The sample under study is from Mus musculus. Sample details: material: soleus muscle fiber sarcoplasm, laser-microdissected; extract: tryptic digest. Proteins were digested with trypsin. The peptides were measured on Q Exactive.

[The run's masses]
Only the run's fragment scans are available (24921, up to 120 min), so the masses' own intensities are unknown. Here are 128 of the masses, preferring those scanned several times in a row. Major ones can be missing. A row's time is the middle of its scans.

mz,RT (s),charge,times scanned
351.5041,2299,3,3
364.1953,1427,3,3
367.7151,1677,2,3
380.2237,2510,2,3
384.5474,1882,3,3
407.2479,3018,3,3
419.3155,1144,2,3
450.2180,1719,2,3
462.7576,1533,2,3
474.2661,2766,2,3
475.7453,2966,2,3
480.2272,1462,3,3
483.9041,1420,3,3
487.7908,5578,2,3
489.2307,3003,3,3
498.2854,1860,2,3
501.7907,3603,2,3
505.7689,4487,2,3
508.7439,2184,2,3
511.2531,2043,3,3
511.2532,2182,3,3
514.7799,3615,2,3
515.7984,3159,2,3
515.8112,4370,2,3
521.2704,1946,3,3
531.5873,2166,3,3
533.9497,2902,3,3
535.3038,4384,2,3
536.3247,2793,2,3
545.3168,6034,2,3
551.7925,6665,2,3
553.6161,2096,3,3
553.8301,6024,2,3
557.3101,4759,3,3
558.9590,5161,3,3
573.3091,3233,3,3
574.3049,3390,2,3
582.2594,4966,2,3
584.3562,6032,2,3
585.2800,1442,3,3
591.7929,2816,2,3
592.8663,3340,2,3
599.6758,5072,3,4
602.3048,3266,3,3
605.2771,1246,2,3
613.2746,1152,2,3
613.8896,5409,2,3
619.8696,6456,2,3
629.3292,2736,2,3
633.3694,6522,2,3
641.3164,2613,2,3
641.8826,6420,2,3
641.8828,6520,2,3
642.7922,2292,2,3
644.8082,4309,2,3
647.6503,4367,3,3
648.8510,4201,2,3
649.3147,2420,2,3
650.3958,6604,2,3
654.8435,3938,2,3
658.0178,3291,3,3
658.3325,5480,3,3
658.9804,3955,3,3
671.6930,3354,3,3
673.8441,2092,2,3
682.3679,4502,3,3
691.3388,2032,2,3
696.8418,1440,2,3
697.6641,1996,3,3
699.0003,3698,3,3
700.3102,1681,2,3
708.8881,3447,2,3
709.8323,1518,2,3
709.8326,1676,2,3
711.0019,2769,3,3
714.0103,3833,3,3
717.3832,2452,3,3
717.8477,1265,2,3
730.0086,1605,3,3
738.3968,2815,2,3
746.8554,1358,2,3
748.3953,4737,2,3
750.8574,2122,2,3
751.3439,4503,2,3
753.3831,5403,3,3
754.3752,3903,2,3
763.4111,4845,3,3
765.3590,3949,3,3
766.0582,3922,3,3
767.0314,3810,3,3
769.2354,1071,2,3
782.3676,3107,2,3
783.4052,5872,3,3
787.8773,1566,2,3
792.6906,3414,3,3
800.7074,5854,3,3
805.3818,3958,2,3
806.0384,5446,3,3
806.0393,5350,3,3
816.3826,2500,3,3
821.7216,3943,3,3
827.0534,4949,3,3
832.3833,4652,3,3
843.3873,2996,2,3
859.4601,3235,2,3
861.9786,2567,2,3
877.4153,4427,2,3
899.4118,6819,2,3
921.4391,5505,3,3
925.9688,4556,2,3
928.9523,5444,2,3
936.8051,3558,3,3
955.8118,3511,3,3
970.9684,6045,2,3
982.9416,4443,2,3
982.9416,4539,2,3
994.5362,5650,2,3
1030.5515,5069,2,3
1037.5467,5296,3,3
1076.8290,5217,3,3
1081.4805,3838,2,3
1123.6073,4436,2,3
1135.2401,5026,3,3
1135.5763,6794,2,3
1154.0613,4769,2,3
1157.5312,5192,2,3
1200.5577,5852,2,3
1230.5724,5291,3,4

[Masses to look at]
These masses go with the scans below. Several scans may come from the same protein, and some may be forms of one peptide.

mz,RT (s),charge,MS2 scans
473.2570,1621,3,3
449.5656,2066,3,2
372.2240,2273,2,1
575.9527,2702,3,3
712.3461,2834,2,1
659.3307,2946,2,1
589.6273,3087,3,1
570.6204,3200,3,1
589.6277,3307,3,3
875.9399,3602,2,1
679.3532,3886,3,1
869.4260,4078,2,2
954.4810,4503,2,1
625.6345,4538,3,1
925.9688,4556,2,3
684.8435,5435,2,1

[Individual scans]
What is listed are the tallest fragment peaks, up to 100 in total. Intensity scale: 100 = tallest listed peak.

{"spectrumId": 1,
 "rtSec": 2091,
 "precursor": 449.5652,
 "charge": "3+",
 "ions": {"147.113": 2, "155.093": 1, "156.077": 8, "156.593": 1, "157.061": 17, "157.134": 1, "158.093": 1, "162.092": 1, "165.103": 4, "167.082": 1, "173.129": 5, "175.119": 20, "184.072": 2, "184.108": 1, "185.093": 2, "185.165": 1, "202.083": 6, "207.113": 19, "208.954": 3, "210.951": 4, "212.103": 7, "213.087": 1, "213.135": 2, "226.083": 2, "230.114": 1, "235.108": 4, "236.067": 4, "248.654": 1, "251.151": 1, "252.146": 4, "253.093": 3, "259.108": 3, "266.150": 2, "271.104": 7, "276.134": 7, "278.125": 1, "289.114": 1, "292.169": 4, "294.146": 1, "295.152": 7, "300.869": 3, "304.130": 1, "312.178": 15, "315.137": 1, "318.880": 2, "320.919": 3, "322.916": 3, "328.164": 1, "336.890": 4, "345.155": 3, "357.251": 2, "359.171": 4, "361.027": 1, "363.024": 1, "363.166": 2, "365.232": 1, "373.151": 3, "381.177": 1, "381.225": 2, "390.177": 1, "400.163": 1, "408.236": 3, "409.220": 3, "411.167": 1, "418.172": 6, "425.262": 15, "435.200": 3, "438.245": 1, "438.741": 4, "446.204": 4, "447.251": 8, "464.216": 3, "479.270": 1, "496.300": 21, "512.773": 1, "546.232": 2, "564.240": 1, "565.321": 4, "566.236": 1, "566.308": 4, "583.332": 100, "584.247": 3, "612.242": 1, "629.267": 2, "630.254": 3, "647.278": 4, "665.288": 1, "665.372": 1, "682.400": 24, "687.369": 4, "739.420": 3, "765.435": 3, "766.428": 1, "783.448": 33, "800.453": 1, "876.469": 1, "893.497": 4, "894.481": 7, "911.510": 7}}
Sequences that fit:
- [Carbamidomethyl]-GSSFQTVSALHR 75%
- something else 25%
From: Myosin-7 (Myh7, Q91Z83) (or a close relative), if the peptide is right
Peak annotations: 583.332 is y5, 783.448 is y7, 682.400 is y6, 496.300 is y4, 175.119 is y1, 207.113 is SF-28 internal, 312.178 is y2, 425.262 is y3, 447.251 is y8-18(2+), 276.134 is FQ internal, 911.510 is y8, 295.152 is y2-17, 894.481 is y8-17, 271.104 is b3-18, 212.103 is QT-18 internal, 418.172 is b4-18, 202.083 is b2, 235.108 is SF internal, 292.169 is y5(2+), 647.278 is b6-18, 893.497 is y8-18, 565.321 is y5-18, 566.308 is y5-17, 409.220 is SALH internal, 765.435 is y7-18, 345.155 is SFQ-18 internal, 408.236 is y3-17, 464.216 is SFQT internal, 184.072 is b2-18, 546.232 is b5-18, 213.135 is y3(2+), 363.166 is SFQ internal, 248.654 is y4(2+), 156.593 is y2(2+), 230.114 is QT internal, 479.270 is y4-17, 665.288 is b6, 251.151 is LH internal, 564.240 is b5, 289.114 is b3, 665.372 is y6-17, 158.093 is y1-17, 766.428 is y7-17

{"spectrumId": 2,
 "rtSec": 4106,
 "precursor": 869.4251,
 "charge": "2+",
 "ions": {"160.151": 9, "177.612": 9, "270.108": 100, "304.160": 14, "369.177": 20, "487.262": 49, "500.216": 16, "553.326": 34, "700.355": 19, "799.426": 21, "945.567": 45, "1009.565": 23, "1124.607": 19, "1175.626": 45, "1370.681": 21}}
Sequences that fit:
- [Formyl]-SPGVMDNPLVM[Oxidation]HQLR 85%
- something else 15%
From: Myosin-7 (Myh7, Q91Z83)
Peak annotations: 270.108 is b3, 945.567 is y8-64, 553.326 is y4, 1009.565 is y8, 799.426 is y6, 369.177 is b4, 700.355 is y5, 500.216 is b5

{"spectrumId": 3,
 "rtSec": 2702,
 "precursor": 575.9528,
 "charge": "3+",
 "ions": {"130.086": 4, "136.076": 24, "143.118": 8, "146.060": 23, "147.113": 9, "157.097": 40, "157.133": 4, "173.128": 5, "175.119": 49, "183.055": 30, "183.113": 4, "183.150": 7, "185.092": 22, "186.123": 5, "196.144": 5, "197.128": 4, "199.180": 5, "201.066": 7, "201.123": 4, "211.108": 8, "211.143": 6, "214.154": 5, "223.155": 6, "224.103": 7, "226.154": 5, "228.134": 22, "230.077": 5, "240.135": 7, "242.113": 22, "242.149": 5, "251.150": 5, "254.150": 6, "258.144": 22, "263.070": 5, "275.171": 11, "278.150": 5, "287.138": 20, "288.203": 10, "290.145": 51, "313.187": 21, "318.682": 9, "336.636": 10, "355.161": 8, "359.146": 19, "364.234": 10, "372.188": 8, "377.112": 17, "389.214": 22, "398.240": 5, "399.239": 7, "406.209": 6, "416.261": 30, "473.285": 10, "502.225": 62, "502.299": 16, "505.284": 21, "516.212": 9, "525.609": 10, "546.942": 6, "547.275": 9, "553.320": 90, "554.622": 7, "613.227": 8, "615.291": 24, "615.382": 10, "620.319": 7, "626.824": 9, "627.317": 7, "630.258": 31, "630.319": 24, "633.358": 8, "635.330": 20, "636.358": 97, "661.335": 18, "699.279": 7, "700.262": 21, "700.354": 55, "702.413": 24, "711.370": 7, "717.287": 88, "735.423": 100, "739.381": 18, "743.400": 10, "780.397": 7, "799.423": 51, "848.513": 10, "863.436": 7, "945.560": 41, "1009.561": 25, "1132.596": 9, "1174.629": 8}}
Relative to scan 2, this peptide measures about 12.00 Da lighter. Shared peaks include that scan's y4, y5, y6 and y8.
Sequences that fit:
- SPGVM[Oxidation]DNPLVM[Oxidation]HQLR 99%
From: Myosin-7 (Myh7, Q91Z83)
Peak annotations: 735.423 is y6-64, 636.358 is y5-64, 553.320 is y4, 717.287 is b7, 700.354 is y5, 799.423 is y6, 175.119 is y1, 945.560 is y8-64, 157.097 is a2, 630.258 is PGVM[Oxidation]DN internal, 416.261 is y3, 1009.561 is y8, 185.092 is b2, 242.113 is b3, 505.284 is y8(2+), 700.262 is b7-17, 377.112 is M[Oxidation]DN internal, 848.513 is y7-64, 473.285 is y8-64(2+), 288.203 is y2, 547.275 is y14(3+)+i, 516.212 is PGVM[Oxidation]D internal, 1174.629 is y10-64, 224.103 is b3-18, 399.239 is y3-17, 554.622 is p-64(3+), 699.279 is b7-18, 254.150 is PGV internal, 546.942 is y14(3+)
Probably co-isolated: VQLLHSQNTSLINQK [z=3] - 147.113 is y1, 228.134 is b2, 275.171 is y2, 389.214 is y3, 502.299 is y4, 615.382 is y5, 702.413 is y6, 1132.596 is y10

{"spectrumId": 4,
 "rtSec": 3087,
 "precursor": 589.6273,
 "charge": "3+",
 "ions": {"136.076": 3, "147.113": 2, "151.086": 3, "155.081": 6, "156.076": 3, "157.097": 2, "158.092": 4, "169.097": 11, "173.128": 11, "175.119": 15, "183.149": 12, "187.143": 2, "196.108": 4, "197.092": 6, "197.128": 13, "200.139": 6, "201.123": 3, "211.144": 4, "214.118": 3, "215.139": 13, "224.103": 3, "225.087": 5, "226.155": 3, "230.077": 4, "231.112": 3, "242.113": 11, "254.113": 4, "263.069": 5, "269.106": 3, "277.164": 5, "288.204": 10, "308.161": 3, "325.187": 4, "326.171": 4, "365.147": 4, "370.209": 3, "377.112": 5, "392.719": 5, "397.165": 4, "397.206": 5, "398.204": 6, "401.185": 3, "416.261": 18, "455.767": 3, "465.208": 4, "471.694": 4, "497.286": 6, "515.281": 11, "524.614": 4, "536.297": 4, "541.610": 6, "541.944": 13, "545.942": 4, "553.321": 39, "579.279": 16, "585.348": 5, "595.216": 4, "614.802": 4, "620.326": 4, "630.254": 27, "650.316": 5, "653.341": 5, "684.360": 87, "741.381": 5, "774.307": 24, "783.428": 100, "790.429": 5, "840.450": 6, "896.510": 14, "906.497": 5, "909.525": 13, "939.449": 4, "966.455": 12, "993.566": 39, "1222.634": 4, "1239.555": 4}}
Relative to scan 3, this peptide measures about 41.02 Da heavier. Shared peaks include that scan's y1, y2, y3 and y4.
Sequences that fit:
- [Carbamidomethyl]-SPGVM[Oxidation]DNPLVMHQLR 70%
- something else 30%
From: Myosin-7 (Myh7, Q91Z83), if the peptide is right
Peak annotations: 783.428 is y6, 684.360 is y5, 553.321 is y4, 993.566 is y8, 630.254 is PGVM[Oxidation]DN internal, 774.307 is b7, 416.261 is y3, 175.119 is y1, 896.510 is y7, 183.149 is PL-28 internal, 242.113 is b2, 288.204 is y2, 497.286 is y8(2+), 155.081 is PG internal, 541.610 is y14(3+), 398.204 is b4, 377.112 is M[Oxidation]DN internal, 277.164 is y4(2+), 263.069 is M[Oxidation]D internal, 1222.634 is y10, 397.165 is MHQ internal, 211.144 is PL internal, 230.077 is DN internal, 325.187 is NPL internal, 536.297 is y4-17, 158.092 is y1-17, 401.185 is PGVM[Oxidation] internal, 224.103 is b2-18, 214.118 is a2, 370.209 is a4, 269.106 is MH internal, 157.097 is GV internal

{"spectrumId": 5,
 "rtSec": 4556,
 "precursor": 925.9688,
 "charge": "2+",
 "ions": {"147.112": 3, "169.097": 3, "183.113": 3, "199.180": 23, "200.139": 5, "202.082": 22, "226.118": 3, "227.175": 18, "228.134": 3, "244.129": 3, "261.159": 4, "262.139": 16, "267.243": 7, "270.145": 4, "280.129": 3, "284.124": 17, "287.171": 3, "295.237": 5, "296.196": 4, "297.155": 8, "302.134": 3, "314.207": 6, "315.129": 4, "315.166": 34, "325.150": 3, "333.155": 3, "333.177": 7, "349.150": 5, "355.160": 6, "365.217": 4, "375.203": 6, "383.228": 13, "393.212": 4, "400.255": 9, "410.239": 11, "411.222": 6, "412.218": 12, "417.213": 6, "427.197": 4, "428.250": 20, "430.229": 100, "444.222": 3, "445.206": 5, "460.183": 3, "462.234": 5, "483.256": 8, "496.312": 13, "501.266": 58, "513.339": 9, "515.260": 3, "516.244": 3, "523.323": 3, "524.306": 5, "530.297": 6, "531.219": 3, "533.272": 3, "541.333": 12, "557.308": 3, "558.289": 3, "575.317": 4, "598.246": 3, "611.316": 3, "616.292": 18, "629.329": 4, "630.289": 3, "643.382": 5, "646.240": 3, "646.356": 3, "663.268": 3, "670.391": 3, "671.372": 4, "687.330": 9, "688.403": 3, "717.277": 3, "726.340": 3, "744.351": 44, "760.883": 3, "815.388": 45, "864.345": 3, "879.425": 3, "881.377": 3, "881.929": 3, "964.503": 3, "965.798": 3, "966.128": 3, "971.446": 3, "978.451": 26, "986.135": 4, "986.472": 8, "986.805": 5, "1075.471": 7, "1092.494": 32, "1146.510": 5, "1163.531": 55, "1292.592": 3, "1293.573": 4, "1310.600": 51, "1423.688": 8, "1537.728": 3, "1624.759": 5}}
Sequences that fit:
- LLSNLFANYAGADAPADK 99%
From: Myosin-7 (Myh7, Q91Z83)
Peak annotations: 430.229 is y4, 501.266 is y5, 1163.531 is y12, 1310.600 is y13, 815.388 is y9, 744.351 is y8, 315.166 is y3-18, 1092.494 is y11, 978.451 is y10, 199.180 is a2, 202.082 is SN internal, 428.250 is b4, 616.292 is y6, 227.175 is b2, 284.124 is DAP internal, 262.139 is y2, 541.333 is b5, 412.218 is y4-18, 410.239 is b4-18, 513.339 is a5, 687.330 is y7, 400.255 is a4, 1423.688 is y14, 483.256 is y5-18, 333.177 is y3, 1075.471 is y11-17, 314.207 is b3, 411.222 is b4-17, 355.160 is ADAP internal, 375.203 is NLF internal, 524.306 is b5-17, 1146.510 is y12-17, 462.234 is SNLF internal, 349.150 is ANY internal, 1624.759 is y16, 200.139 is NL-28 internal, 296.196 is b3-18, 261.159 is LF internal, 671.372 is b6-17, 315.129 is AGAD internal, 1293.573 is y13-17, 147.112 is y1, 726.340 is y8-18, 228.134 is NL internal, 333.155 is FAN internal, 688.403 is b6, 169.097 is AP internal, 1292.592 is y13-18, 244.129 is y2-18, 523.323 is b5-18, 1537.728 is y15, 670.391 is b6-18

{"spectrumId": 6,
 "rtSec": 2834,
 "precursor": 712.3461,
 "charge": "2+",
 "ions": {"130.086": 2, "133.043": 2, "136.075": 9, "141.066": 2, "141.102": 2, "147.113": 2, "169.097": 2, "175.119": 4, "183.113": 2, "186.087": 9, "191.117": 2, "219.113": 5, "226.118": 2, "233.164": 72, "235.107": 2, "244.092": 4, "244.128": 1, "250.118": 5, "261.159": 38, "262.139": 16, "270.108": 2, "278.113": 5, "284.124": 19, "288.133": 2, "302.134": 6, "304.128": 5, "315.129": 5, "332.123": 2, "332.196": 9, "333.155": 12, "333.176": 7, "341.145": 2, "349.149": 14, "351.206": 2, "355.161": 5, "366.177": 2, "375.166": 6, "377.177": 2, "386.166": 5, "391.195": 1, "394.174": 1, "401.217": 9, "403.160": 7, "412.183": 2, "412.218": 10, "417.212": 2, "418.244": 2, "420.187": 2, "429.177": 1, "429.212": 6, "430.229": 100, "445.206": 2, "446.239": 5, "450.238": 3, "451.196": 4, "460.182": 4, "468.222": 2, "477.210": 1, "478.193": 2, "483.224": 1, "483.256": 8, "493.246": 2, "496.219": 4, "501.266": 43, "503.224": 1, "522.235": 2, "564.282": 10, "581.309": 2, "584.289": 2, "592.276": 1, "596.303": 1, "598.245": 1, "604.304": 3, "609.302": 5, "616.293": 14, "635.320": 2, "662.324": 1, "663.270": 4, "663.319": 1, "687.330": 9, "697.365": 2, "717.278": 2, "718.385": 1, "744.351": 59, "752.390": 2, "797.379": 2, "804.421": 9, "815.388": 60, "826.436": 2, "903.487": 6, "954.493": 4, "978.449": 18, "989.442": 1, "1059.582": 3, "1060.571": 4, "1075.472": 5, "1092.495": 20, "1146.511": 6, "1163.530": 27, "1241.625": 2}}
Against scan 5, this peptide measures about 427.25 Da lighter. Recurring here: scan 5's y5, y6, y7, y8, y9, y10, y11 and y12. Moved by the same mass: scan 5's b6 to 261.159 (b2 here).
Sequences that fit:
- LFANYAGADAPADK 99%
From: Myosin-7 (Myh7, Q91Z83)
Peak annotations: 430.229 is y4, 233.164 is a2, 815.388 is y9, 744.351 is y8, 501.266 is y5, 261.159 is b2, 1163.530 is y12, 1092.495 is y11, 284.124 is DAP internal, 978.449 is y10, 262.139 is y2, 349.149 is ANY internal, 616.293 is y6, 333.155 is FAN internal, 412.218 is y4-18, 186.087 is AN internal, 687.330 is y7, 136.075 is Y immonium, 332.196 is b3, 483.256 is y5-18, 333.176 is y3, 429.212 is b4-17, 1146.511 is y12-17, 250.118 is NY-28 internal, 219.113 is FA internal, 446.239 is b4, 278.113 is NY internal, 315.129 is AGAD internal, 355.161 is ADAP internal, 1075.472 is y11-17, 609.302 is b5, 496.219 is FANY internal, 244.092 is GAD internal, 797.379 is y9-18, 169.097 is AP internal, 147.113 is y1, 191.117 is FA-28 internal, 581.309 is a5, 130.086 is y1-17, 141.102 is AP-28 internal, 420.187 is ANYA internal, 418.244 is a4, 235.107 is YA internal, 663.319 is b6-17, 592.276 is b5-17, 244.128 is y2-18, 662.324 is b6-18

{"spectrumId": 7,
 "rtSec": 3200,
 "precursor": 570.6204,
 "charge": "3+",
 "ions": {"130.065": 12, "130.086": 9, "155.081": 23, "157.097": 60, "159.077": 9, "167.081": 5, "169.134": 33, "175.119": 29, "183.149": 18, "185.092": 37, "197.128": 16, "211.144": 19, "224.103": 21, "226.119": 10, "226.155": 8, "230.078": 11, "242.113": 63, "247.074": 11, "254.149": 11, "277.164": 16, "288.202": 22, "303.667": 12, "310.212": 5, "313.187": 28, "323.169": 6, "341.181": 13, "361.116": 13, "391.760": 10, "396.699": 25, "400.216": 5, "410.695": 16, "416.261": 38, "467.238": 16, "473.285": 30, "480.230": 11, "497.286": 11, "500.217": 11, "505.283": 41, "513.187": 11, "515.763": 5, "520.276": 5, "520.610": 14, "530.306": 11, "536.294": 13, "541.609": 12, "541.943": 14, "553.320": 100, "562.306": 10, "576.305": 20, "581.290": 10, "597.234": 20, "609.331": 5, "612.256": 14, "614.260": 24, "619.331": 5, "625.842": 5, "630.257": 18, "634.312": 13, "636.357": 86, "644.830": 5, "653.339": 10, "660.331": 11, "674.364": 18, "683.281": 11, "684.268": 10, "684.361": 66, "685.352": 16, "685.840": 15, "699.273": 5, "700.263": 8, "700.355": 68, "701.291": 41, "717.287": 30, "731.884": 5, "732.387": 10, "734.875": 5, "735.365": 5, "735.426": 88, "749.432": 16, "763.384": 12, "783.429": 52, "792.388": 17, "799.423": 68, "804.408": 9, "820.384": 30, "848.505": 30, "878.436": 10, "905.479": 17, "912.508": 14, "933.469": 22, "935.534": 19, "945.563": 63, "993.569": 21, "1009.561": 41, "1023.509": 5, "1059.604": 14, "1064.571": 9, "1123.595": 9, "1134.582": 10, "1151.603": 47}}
Compared with scan 3, the neutral mass is about 16.00 Da lighter. The peaks in common include scan 3's y1, y2, y3, y4, y5, y6, y8 and y8(2+). Shifted by that mass, divided by the ion's charge: that scan's b7 to 701.291, y14(3+) to 541.609.
Sequences that fit:
- SPGVMDNPLVM[Oxidation]HQLR 99%
From: Myosin-7 (Myh7, Q91Z83)
Peak annotations: 553.320 is y4, 735.426 is y6-64, 636.357 is y5-64, 799.423 is y6, 700.355 is y5, 945.563 is y8-64, 242.113 is b3, 157.097 is a2, 505.283 is y8(2+), 701.291 is b7, 1009.561 is y8, 416.261 is y3, 185.092 is b2, 848.505 is y7-64, 473.285 is y8-64(2+), 175.119 is y1, 313.187 is a4, 614.260 is PGVMDN internal, 288.202 is y2, 224.103 is b3-18, 277.164 is y4(2+), 541.943 is y14(3+)+i, 912.508 is y7, 1059.604 is y9-64, 341.181 is b4, 361.116 is MDN internal, 536.294 is y4-17, 763.384 is y13(2+), 541.609 is y14(3+), 500.217 is PGVMD internal, 530.306 is y9-64(2+), 254.149 is PGV internal, 683.281 is b7-18, 684.268 is b7-17, 562.306 is y9(2+), 1123.595 is y9, 323.169 is b4-18, 310.212 is PLV internal, 167.081 is b2-18, 734.875 is y12(2+), 400.216 is y6(2+)

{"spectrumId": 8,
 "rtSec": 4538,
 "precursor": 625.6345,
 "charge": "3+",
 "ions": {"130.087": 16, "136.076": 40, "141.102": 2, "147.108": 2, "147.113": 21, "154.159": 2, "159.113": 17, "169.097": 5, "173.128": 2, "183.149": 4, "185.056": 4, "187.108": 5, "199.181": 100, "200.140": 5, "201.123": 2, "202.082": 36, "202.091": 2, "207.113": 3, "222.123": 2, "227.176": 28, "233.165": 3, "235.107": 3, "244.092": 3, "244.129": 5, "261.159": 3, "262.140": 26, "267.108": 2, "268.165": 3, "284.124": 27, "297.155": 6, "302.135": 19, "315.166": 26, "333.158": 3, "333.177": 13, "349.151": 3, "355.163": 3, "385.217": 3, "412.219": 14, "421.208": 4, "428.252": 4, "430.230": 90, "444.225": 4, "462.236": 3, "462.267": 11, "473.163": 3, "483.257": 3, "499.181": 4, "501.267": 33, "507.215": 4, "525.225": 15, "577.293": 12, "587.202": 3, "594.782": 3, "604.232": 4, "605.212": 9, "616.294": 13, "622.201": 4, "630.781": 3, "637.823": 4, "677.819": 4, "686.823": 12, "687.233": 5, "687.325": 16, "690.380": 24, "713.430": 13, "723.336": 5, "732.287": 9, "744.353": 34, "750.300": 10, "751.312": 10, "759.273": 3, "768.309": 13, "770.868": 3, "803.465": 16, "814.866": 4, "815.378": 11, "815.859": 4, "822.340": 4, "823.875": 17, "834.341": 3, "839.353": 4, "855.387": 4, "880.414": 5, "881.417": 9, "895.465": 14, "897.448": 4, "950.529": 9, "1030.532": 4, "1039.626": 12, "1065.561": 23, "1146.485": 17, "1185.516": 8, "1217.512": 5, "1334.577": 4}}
Sequences that fit: none found

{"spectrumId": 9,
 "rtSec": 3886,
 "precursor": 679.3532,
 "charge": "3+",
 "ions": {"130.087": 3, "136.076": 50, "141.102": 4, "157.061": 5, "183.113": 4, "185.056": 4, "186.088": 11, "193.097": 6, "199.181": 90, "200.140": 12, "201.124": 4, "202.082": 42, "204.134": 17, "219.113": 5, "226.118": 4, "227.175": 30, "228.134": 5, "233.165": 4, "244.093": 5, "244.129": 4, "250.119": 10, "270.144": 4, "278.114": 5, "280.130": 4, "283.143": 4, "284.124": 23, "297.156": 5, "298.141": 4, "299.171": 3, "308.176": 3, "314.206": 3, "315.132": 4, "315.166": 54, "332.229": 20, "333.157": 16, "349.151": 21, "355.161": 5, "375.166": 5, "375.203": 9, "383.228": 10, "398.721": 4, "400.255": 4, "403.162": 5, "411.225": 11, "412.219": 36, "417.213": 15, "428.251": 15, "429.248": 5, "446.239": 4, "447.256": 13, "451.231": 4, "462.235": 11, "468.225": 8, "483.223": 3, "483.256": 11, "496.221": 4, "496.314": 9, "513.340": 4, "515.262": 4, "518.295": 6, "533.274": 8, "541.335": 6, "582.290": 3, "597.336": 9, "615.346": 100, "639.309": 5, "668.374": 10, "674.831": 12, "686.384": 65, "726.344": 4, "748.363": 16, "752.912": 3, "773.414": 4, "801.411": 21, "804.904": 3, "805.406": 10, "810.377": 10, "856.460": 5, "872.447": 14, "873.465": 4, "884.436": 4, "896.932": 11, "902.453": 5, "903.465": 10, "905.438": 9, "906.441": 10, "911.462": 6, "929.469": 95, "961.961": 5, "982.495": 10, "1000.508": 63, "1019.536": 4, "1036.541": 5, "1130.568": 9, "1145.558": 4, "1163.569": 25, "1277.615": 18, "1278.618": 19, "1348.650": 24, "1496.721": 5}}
Relative to scan 5, the neutral mass is about 185.11 Da heavier. Recurring here: scan 5's b2, b3, b4 and b5. Shifted by that mass: scan 5's y1 to 332.229 (y3 here), y2 to 447.256 (y4 here), y3 to 518.295 (y5 here), y4 to 615.346 (y6 here), y5 to 686.384 (y7 here).
Sequences that fit:
- LLSNLFANYAGADAPADKGK 99%
From: Myosin-7 (Myh7, Q91Z83)
Peak annotations: 615.346 is y6, 929.469 is y10, 199.181 is a2, 686.384 is y7, 1000.508 is y11, 315.166 is LSN internal, 136.076 is Y immonium, 202.082 is SN internal, 412.219 is PADK internal, 227.175 is b2, 1163.569 is y12, 1348.650 is y14, 284.124 is DAP internal, 801.411 is y8, 349.151 is ANY internal, 332.229 is y3, 1278.618 is y13+i, 1277.615 is y13, 204.134 is y2, 333.157 is FAN internal, 748.363 is y15(2+), 428.251 is b4, 872.447 is y9, 447.256 is y4, 674.831 is y14(2+), 200.140 is NL-28 internal, 411.225 is b4-17, 462.235 is SNLF internal, 896.932 is y18-17(2+), 186.088 is AN internal, 250.119 is NY-28 internal, 668.374 is y7-18, 982.495 is y11-18, 597.336 is y6-18, 905.438 is y18(2+), 375.203 is NLF internal, 911.462 is y10-18, 518.295 is y5, 541.335 is b5, 278.114 is NY internal, 856.460 is b8-17, 355.161 is ADAP internal, 228.134 is NL internal, 429.248 is y4-18, 639.309 is y13(2+), 219.113 is FA internal, 297.156 is LSN-18 internal, 244.093 is GAD internal, 1036.541 is b9, 244.129 is DK internal, 400.255 is a4, 1145.558 is y12-18, 315.132 is AGAD internal, 446.239 is NLFA internal, 496.221 is FANY internal, 201.124 is LS internal, 183.113 is LS-18 internal, 513.340 is a5, 582.290 is y12(2+), 130.087 is y1-17, 804.904 is y16(2+), 314.206 is b3, 299.171 is y6-18(2+), 308.176 is y6(2+)

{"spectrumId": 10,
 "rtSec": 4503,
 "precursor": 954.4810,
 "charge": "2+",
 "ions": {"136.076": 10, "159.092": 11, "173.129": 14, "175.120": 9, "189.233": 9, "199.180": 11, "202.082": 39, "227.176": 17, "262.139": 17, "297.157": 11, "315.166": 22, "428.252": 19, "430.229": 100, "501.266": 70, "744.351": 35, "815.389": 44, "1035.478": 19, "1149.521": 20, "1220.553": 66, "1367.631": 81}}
Sequences that fit: no confident match

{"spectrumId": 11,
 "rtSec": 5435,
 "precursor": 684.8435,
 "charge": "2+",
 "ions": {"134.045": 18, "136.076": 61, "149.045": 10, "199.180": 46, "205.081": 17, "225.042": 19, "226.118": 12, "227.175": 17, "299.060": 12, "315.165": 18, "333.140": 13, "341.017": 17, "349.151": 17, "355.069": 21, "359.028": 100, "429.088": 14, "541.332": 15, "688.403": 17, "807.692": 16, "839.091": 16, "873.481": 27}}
Against scan 5, this peptide measures about 482.25 Da lighter. Recurring here: scan 5's b2, b5 and b6. Moved by the same mass: that scan's y6 to 134.045 (y1 here), y7 to 205.081 (y2 here), y9 to 333.140 (y4 here).
Sequences that fit:
- LLSNLFANYAGAD 99%
From: Myosin-7 (Myh7, Q91Z83)
Peak annotations: 136.076 is Y immonium, 199.180 is a2, 873.481 is b8, 315.165 is LSN internal, 134.045 is y1, 205.081 is y2, 227.175 is b2, 688.403 is b6, 349.151 is ANY internal, 541.332 is b5, 333.140 is y4

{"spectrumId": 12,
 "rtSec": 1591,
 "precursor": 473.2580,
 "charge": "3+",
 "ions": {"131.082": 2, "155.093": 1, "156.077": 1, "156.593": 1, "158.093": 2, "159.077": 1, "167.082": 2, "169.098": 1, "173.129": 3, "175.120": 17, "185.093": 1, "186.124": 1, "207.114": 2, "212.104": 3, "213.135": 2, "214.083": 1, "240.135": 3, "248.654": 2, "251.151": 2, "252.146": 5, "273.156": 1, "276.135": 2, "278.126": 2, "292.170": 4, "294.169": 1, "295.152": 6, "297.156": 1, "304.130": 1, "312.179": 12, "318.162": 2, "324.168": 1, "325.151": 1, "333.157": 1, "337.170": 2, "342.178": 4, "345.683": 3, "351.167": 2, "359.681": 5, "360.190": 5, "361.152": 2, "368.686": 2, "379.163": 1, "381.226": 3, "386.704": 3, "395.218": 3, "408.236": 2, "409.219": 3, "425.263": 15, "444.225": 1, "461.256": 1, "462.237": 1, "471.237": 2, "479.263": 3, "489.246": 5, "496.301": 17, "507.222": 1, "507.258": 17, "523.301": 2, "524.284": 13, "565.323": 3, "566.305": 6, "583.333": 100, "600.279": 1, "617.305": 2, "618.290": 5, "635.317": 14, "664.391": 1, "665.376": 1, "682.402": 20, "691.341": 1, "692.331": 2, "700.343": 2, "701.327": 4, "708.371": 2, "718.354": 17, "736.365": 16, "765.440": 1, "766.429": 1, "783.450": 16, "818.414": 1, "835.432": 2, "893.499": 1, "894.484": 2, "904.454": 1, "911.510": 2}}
Sequences that fit:
- KGSSFQTVSALHR 99%
From: Myosin-7 (Myh7, Q91Z83) (or a close relative)
Peak annotations: 583.333 is y5, 682.402 is y6, 496.301 is y4, 175.120 is y1, 718.354 is b7-18, 507.258 is b5, 783.450 is y7, 736.365 is b7, 425.263 is y3, 635.317 is b6, 312.179 is y2, 295.152 is y2-17, 566.305 is y5-17, 359.681 is b7-18(2+), 489.246 is b5-18, 360.190 is b4, 618.290 is b6-17, 292.170 is y5(2+), 342.178 is b4-18, 565.323 is y5-18, 409.219 is b8-18(2+), 479.263 is a5, 617.305 is b6-18, 213.135 is y3(2+), 251.151 is LH internal, 408.236 is y3-17, 368.686 is b7(2+), 708.371 is a7, 318.162 is b6(2+), 131.082 is SA-28 internal, 158.093 is y1-17, 248.654 is y4(2+), 276.135 is FQ internal, 894.484 is y8-17, 835.432 is b8, 911.510 is y8, 765.440 is y7-18, 273.156 is b3, 665.376 is y6-17, 169.098 is b2-17, 294.169 is y2-18, 664.391 is y6-18, 904.454 is b9-18, 156.593 is y2(2+), 186.124 is b2, 159.077 is SA internal, 893.499 is y8-18, 766.429 is y7-17, 818.414 is b8-17, 379.163 is GSSF internal

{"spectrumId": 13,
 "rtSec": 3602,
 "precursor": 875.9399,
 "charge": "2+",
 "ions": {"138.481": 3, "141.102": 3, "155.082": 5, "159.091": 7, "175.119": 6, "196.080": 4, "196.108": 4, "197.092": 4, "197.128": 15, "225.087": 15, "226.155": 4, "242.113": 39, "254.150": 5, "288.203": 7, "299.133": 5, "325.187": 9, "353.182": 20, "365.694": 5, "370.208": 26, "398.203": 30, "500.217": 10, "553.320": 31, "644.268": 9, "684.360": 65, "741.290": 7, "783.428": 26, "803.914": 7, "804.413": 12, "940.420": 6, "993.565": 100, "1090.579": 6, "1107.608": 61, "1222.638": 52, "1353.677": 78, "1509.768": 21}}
Relative to scan 3, this peptide measures about 25.03 Da heavier. Shared peaks include that scan's y1, y2 and y4.
Sequences that fit:
- [Carbamidomethyl]-SPGVMDNPLVMHQLR 55%
- something else 45%
From: Myosin-7 (Myh7, Q91Z83), if the peptide is right
Peak annotations: 993.565 is y8, 1353.677 is y11, 684.360 is y5, 1107.608 is y9, 1222.638 is y10, 242.113 is b2, 553.320 is y4, 398.203 is b4, 370.208 is a4, 783.428 is y6, 1509.768 is y13, 804.413 is y14(2+)+i, 500.217 is PGVMD internal, 644.268 is b6, 325.187 is NPL internal, 288.203 is y2, 803.914 is y14(2+), 741.290 is b7-17, 1090.579 is y9-17, 175.119 is y1, 299.133 is b3, 254.150 is PGV internal, 155.082 is PG internal

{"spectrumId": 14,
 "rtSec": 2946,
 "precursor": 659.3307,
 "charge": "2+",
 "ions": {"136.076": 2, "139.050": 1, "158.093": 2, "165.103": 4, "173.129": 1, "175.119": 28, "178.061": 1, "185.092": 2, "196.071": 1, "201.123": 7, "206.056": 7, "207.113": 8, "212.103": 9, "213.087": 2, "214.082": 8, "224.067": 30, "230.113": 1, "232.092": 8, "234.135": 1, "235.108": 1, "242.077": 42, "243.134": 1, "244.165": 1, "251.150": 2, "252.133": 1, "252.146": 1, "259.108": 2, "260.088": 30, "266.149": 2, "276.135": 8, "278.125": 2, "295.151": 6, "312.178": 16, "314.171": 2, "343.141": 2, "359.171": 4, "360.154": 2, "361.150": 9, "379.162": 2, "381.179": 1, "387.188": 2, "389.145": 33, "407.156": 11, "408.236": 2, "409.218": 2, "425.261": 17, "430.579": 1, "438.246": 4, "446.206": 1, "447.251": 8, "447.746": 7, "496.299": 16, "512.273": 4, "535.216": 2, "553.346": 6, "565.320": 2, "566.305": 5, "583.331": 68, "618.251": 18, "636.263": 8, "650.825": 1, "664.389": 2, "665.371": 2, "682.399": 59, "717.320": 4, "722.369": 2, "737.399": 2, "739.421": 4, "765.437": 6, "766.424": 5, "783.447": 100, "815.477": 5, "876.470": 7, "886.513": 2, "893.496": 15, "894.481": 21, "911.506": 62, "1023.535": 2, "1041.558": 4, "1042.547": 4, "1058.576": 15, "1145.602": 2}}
Relative to scan 12, this peptide measures about 100.11 Da lighter. Recurring here: that scan's y1, y2, y3, y4, y5, y6, y7 and y8. Moved by the same mass: that scan's b4 to 260.088 (b3 here), b5 to 407.156 (b4 here), b6 to 535.216 (b5 here), b7 to 636.263 (b6 here).
Sequences that fit:
- [Formyl]-GSSFQTVSALHR 90%
From: Myosin-7 (Myh7, Q91Z83) (or a close relative)
Peak annotations: 783.447 is y7, 583.331 is y5, 911.506 is y8, 682.399 is y6, 242.077 is b3-18, 389.145 is b4-18, 260.088 is b3, 175.119 is y1, 894.481 is y8-17, 618.251 is b6-18, 425.261 is y3, 496.299 is y4, 312.178 is y2, 893.496 is y8-18, 1058.576 is y9, 407.156 is b4, 212.103 is QT-18 internal, 276.135 is FQ internal, 447.251 is y8-18(2+), 636.263 is b6, 232.092 is a3, 207.113 is SF-28 internal, 201.123 is TV internal, 447.746 is y8-17(2+), 295.151 is y2-17, 765.437 is y7-18, 766.424 is y7-17, 566.305 is y5-17, 717.320 is b7-18, 565.320 is y5-18, 408.236 is y3-17, 251.150 is LH internal, 664.389 is y6-18, 379.162 is a4, 1145.602 is y10, 665.371 is y6-17, 409.218 is SALH internal, 158.093 is y1-17, 535.216 is b5, 235.108 is SF internal, 230.113 is QT internal, 173.129 is TV-28 internal

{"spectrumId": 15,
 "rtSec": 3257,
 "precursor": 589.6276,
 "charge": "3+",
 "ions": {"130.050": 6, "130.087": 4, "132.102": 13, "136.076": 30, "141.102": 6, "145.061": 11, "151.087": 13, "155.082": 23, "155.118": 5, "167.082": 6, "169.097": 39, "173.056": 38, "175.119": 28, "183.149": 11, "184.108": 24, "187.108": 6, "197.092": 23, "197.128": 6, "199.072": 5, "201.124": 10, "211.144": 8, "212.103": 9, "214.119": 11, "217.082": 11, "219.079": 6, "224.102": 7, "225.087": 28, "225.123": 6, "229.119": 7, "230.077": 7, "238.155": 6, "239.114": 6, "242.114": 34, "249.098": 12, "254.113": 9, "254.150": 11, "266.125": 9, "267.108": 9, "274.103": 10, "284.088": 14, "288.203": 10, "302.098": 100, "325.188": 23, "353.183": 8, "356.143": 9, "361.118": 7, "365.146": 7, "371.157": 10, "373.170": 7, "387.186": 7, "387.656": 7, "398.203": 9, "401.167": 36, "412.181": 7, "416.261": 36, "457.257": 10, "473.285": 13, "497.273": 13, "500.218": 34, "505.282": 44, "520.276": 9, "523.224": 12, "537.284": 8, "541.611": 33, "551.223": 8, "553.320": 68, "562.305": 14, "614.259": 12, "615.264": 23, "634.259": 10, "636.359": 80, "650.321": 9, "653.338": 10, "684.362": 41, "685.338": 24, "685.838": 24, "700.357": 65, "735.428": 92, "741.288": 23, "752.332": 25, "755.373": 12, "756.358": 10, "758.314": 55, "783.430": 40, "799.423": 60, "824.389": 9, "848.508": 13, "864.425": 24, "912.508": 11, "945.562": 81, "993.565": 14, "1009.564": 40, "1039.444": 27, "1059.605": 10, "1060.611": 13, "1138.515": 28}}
Against scan 3, this peptide measures about 41.02 Da heavier. The peaks in common include scan 3's y1, y2, y3, y4, y5, y6, y8 and y8(2+). Moved by the same mass: scan 3's b7 to 758.314.
Sequences that fit:
- [Carbamidomethyl]-SPGVMDNPLVM[Oxidation]HQLR 55%
- something else 45%
From: Myosin-7 (Myh7, Q91Z83), if the peptide is right
Peak annotations: 735.428 is y6-64, 945.562 is y8-64, 636.359 is y5-64, 553.320 is y4, 700.357 is y5, 799.423 is y6, 758.314 is b7, 505.282 is y8(2+), 1009.564 is y8, 416.261 is y3, 242.114 is b2, 500.218 is PGVMD internal, 541.611 is y14(3+), 175.119 is y1, 685.838 is y11(2+)+i, 685.338 is y11(2+), 741.288 is b7-17, 325.188 is NPL internal, 562.305 is y9(2+), 848.508 is y7-64, 473.285 is y8-64(2+), 1060.611 is y9-64+i, 614.259 is PGVMDN internal, 214.119 is a2, 145.061 is b1, 254.150 is PGV internal, 912.508 is y7, 653.338 is y11-64(2+), 1059.605 is y9-64, 288.203 is y2, 398.203 is b4, 361.118 is MDN internal, 224.102 is b2-18

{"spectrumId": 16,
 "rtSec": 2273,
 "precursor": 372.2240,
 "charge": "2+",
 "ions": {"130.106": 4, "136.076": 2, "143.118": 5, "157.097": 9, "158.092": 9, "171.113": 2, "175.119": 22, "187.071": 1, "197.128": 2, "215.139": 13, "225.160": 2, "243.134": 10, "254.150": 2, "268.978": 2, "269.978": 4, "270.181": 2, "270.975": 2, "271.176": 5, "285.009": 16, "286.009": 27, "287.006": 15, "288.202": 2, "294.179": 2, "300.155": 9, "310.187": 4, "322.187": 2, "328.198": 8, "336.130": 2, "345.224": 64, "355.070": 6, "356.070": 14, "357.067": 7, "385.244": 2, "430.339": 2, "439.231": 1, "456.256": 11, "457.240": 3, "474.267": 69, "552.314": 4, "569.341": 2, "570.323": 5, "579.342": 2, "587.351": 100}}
Sequences that fit:
- GVLEGIR 99%
From: Myosin-7 (Myh7, Q91Z83) (or a close relative)
Peak annotations: 587.351 is y5, 474.267 is y4, 345.224 is y3, 175.119 is y1, 215.139 is LE-28 internal, 456.256 is y4-18, 243.134 is LE internal, 300.155 is LEG internal, 158.092 is y1-17, 157.097 is b2, 328.198 is y3-17, 143.118 is GI-28 internal, 271.176 is y2-17, 570.323 is y5-17, 457.240 is y4-17, 270.181 is b3, 171.113 is GI internal, 294.179 is y5(2+), 569.341 is y5-18, 288.202 is y2, 187.071 is EG internal

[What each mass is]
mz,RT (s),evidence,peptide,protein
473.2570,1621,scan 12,KGSSFQTVSALHR,Myh7 (or a close relative)
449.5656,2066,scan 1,[Carbamidomethyl]-GSSFQTVSALHR (uncertain),"Myh7 (or a close relative), if the peptide is right"
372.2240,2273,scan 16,GVLEGIR,Myh7 (or a close relative)
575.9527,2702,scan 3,SPGVM[Oxidation]DNPLVM[Oxidation]HQLR,Myh7
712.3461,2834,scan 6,LFANYAGADAPADK,Myh7
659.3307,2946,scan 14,[Formyl]-GSSFQTVSALHR,Myh7 (or a close relative)
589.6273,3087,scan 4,[Carbamidomethyl]-SPGVM[Oxidation]DNPLVMHQLR (uncertain),"Myh7, if the peptide is right"
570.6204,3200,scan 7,SPGVMDNPLVM[Oxidation]HQLR,Myh7
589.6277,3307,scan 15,[Carbamidomethyl]-SPGVMDNPLVM[Oxidation]HQLR (uncertain),"Myh7, if the peptide is right"
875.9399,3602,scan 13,[Carbamidomethyl]-SPGVMDNPLVMHQLR (uncertain),"Myh7, if the peptide is right"
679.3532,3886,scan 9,LLSNLFANYAGADAPADKGK,Myh7
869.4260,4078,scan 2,[Formyl]-SPGVMDNPLVM[Oxidation]HQLR,Myh7
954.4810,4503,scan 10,unassigned,-
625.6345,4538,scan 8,unassigned,-
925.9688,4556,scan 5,LLSNLFANYAGADAPADK,Myh7
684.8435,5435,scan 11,LLSNLFANYAGAD,Myh7

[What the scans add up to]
- Scans 2, 3, 5, 6, 7, 9, 11, 12, 14 and 16: 8 peptides of Myosin-7 (Myh7, Q91Z83). These scans cover residues 616-635, 640-652, 680-694 and 697-703 of its 1935 residues. 3 of the peptides could also come from a close relative. Scans 1, 4, 13 and 15 may belong here too.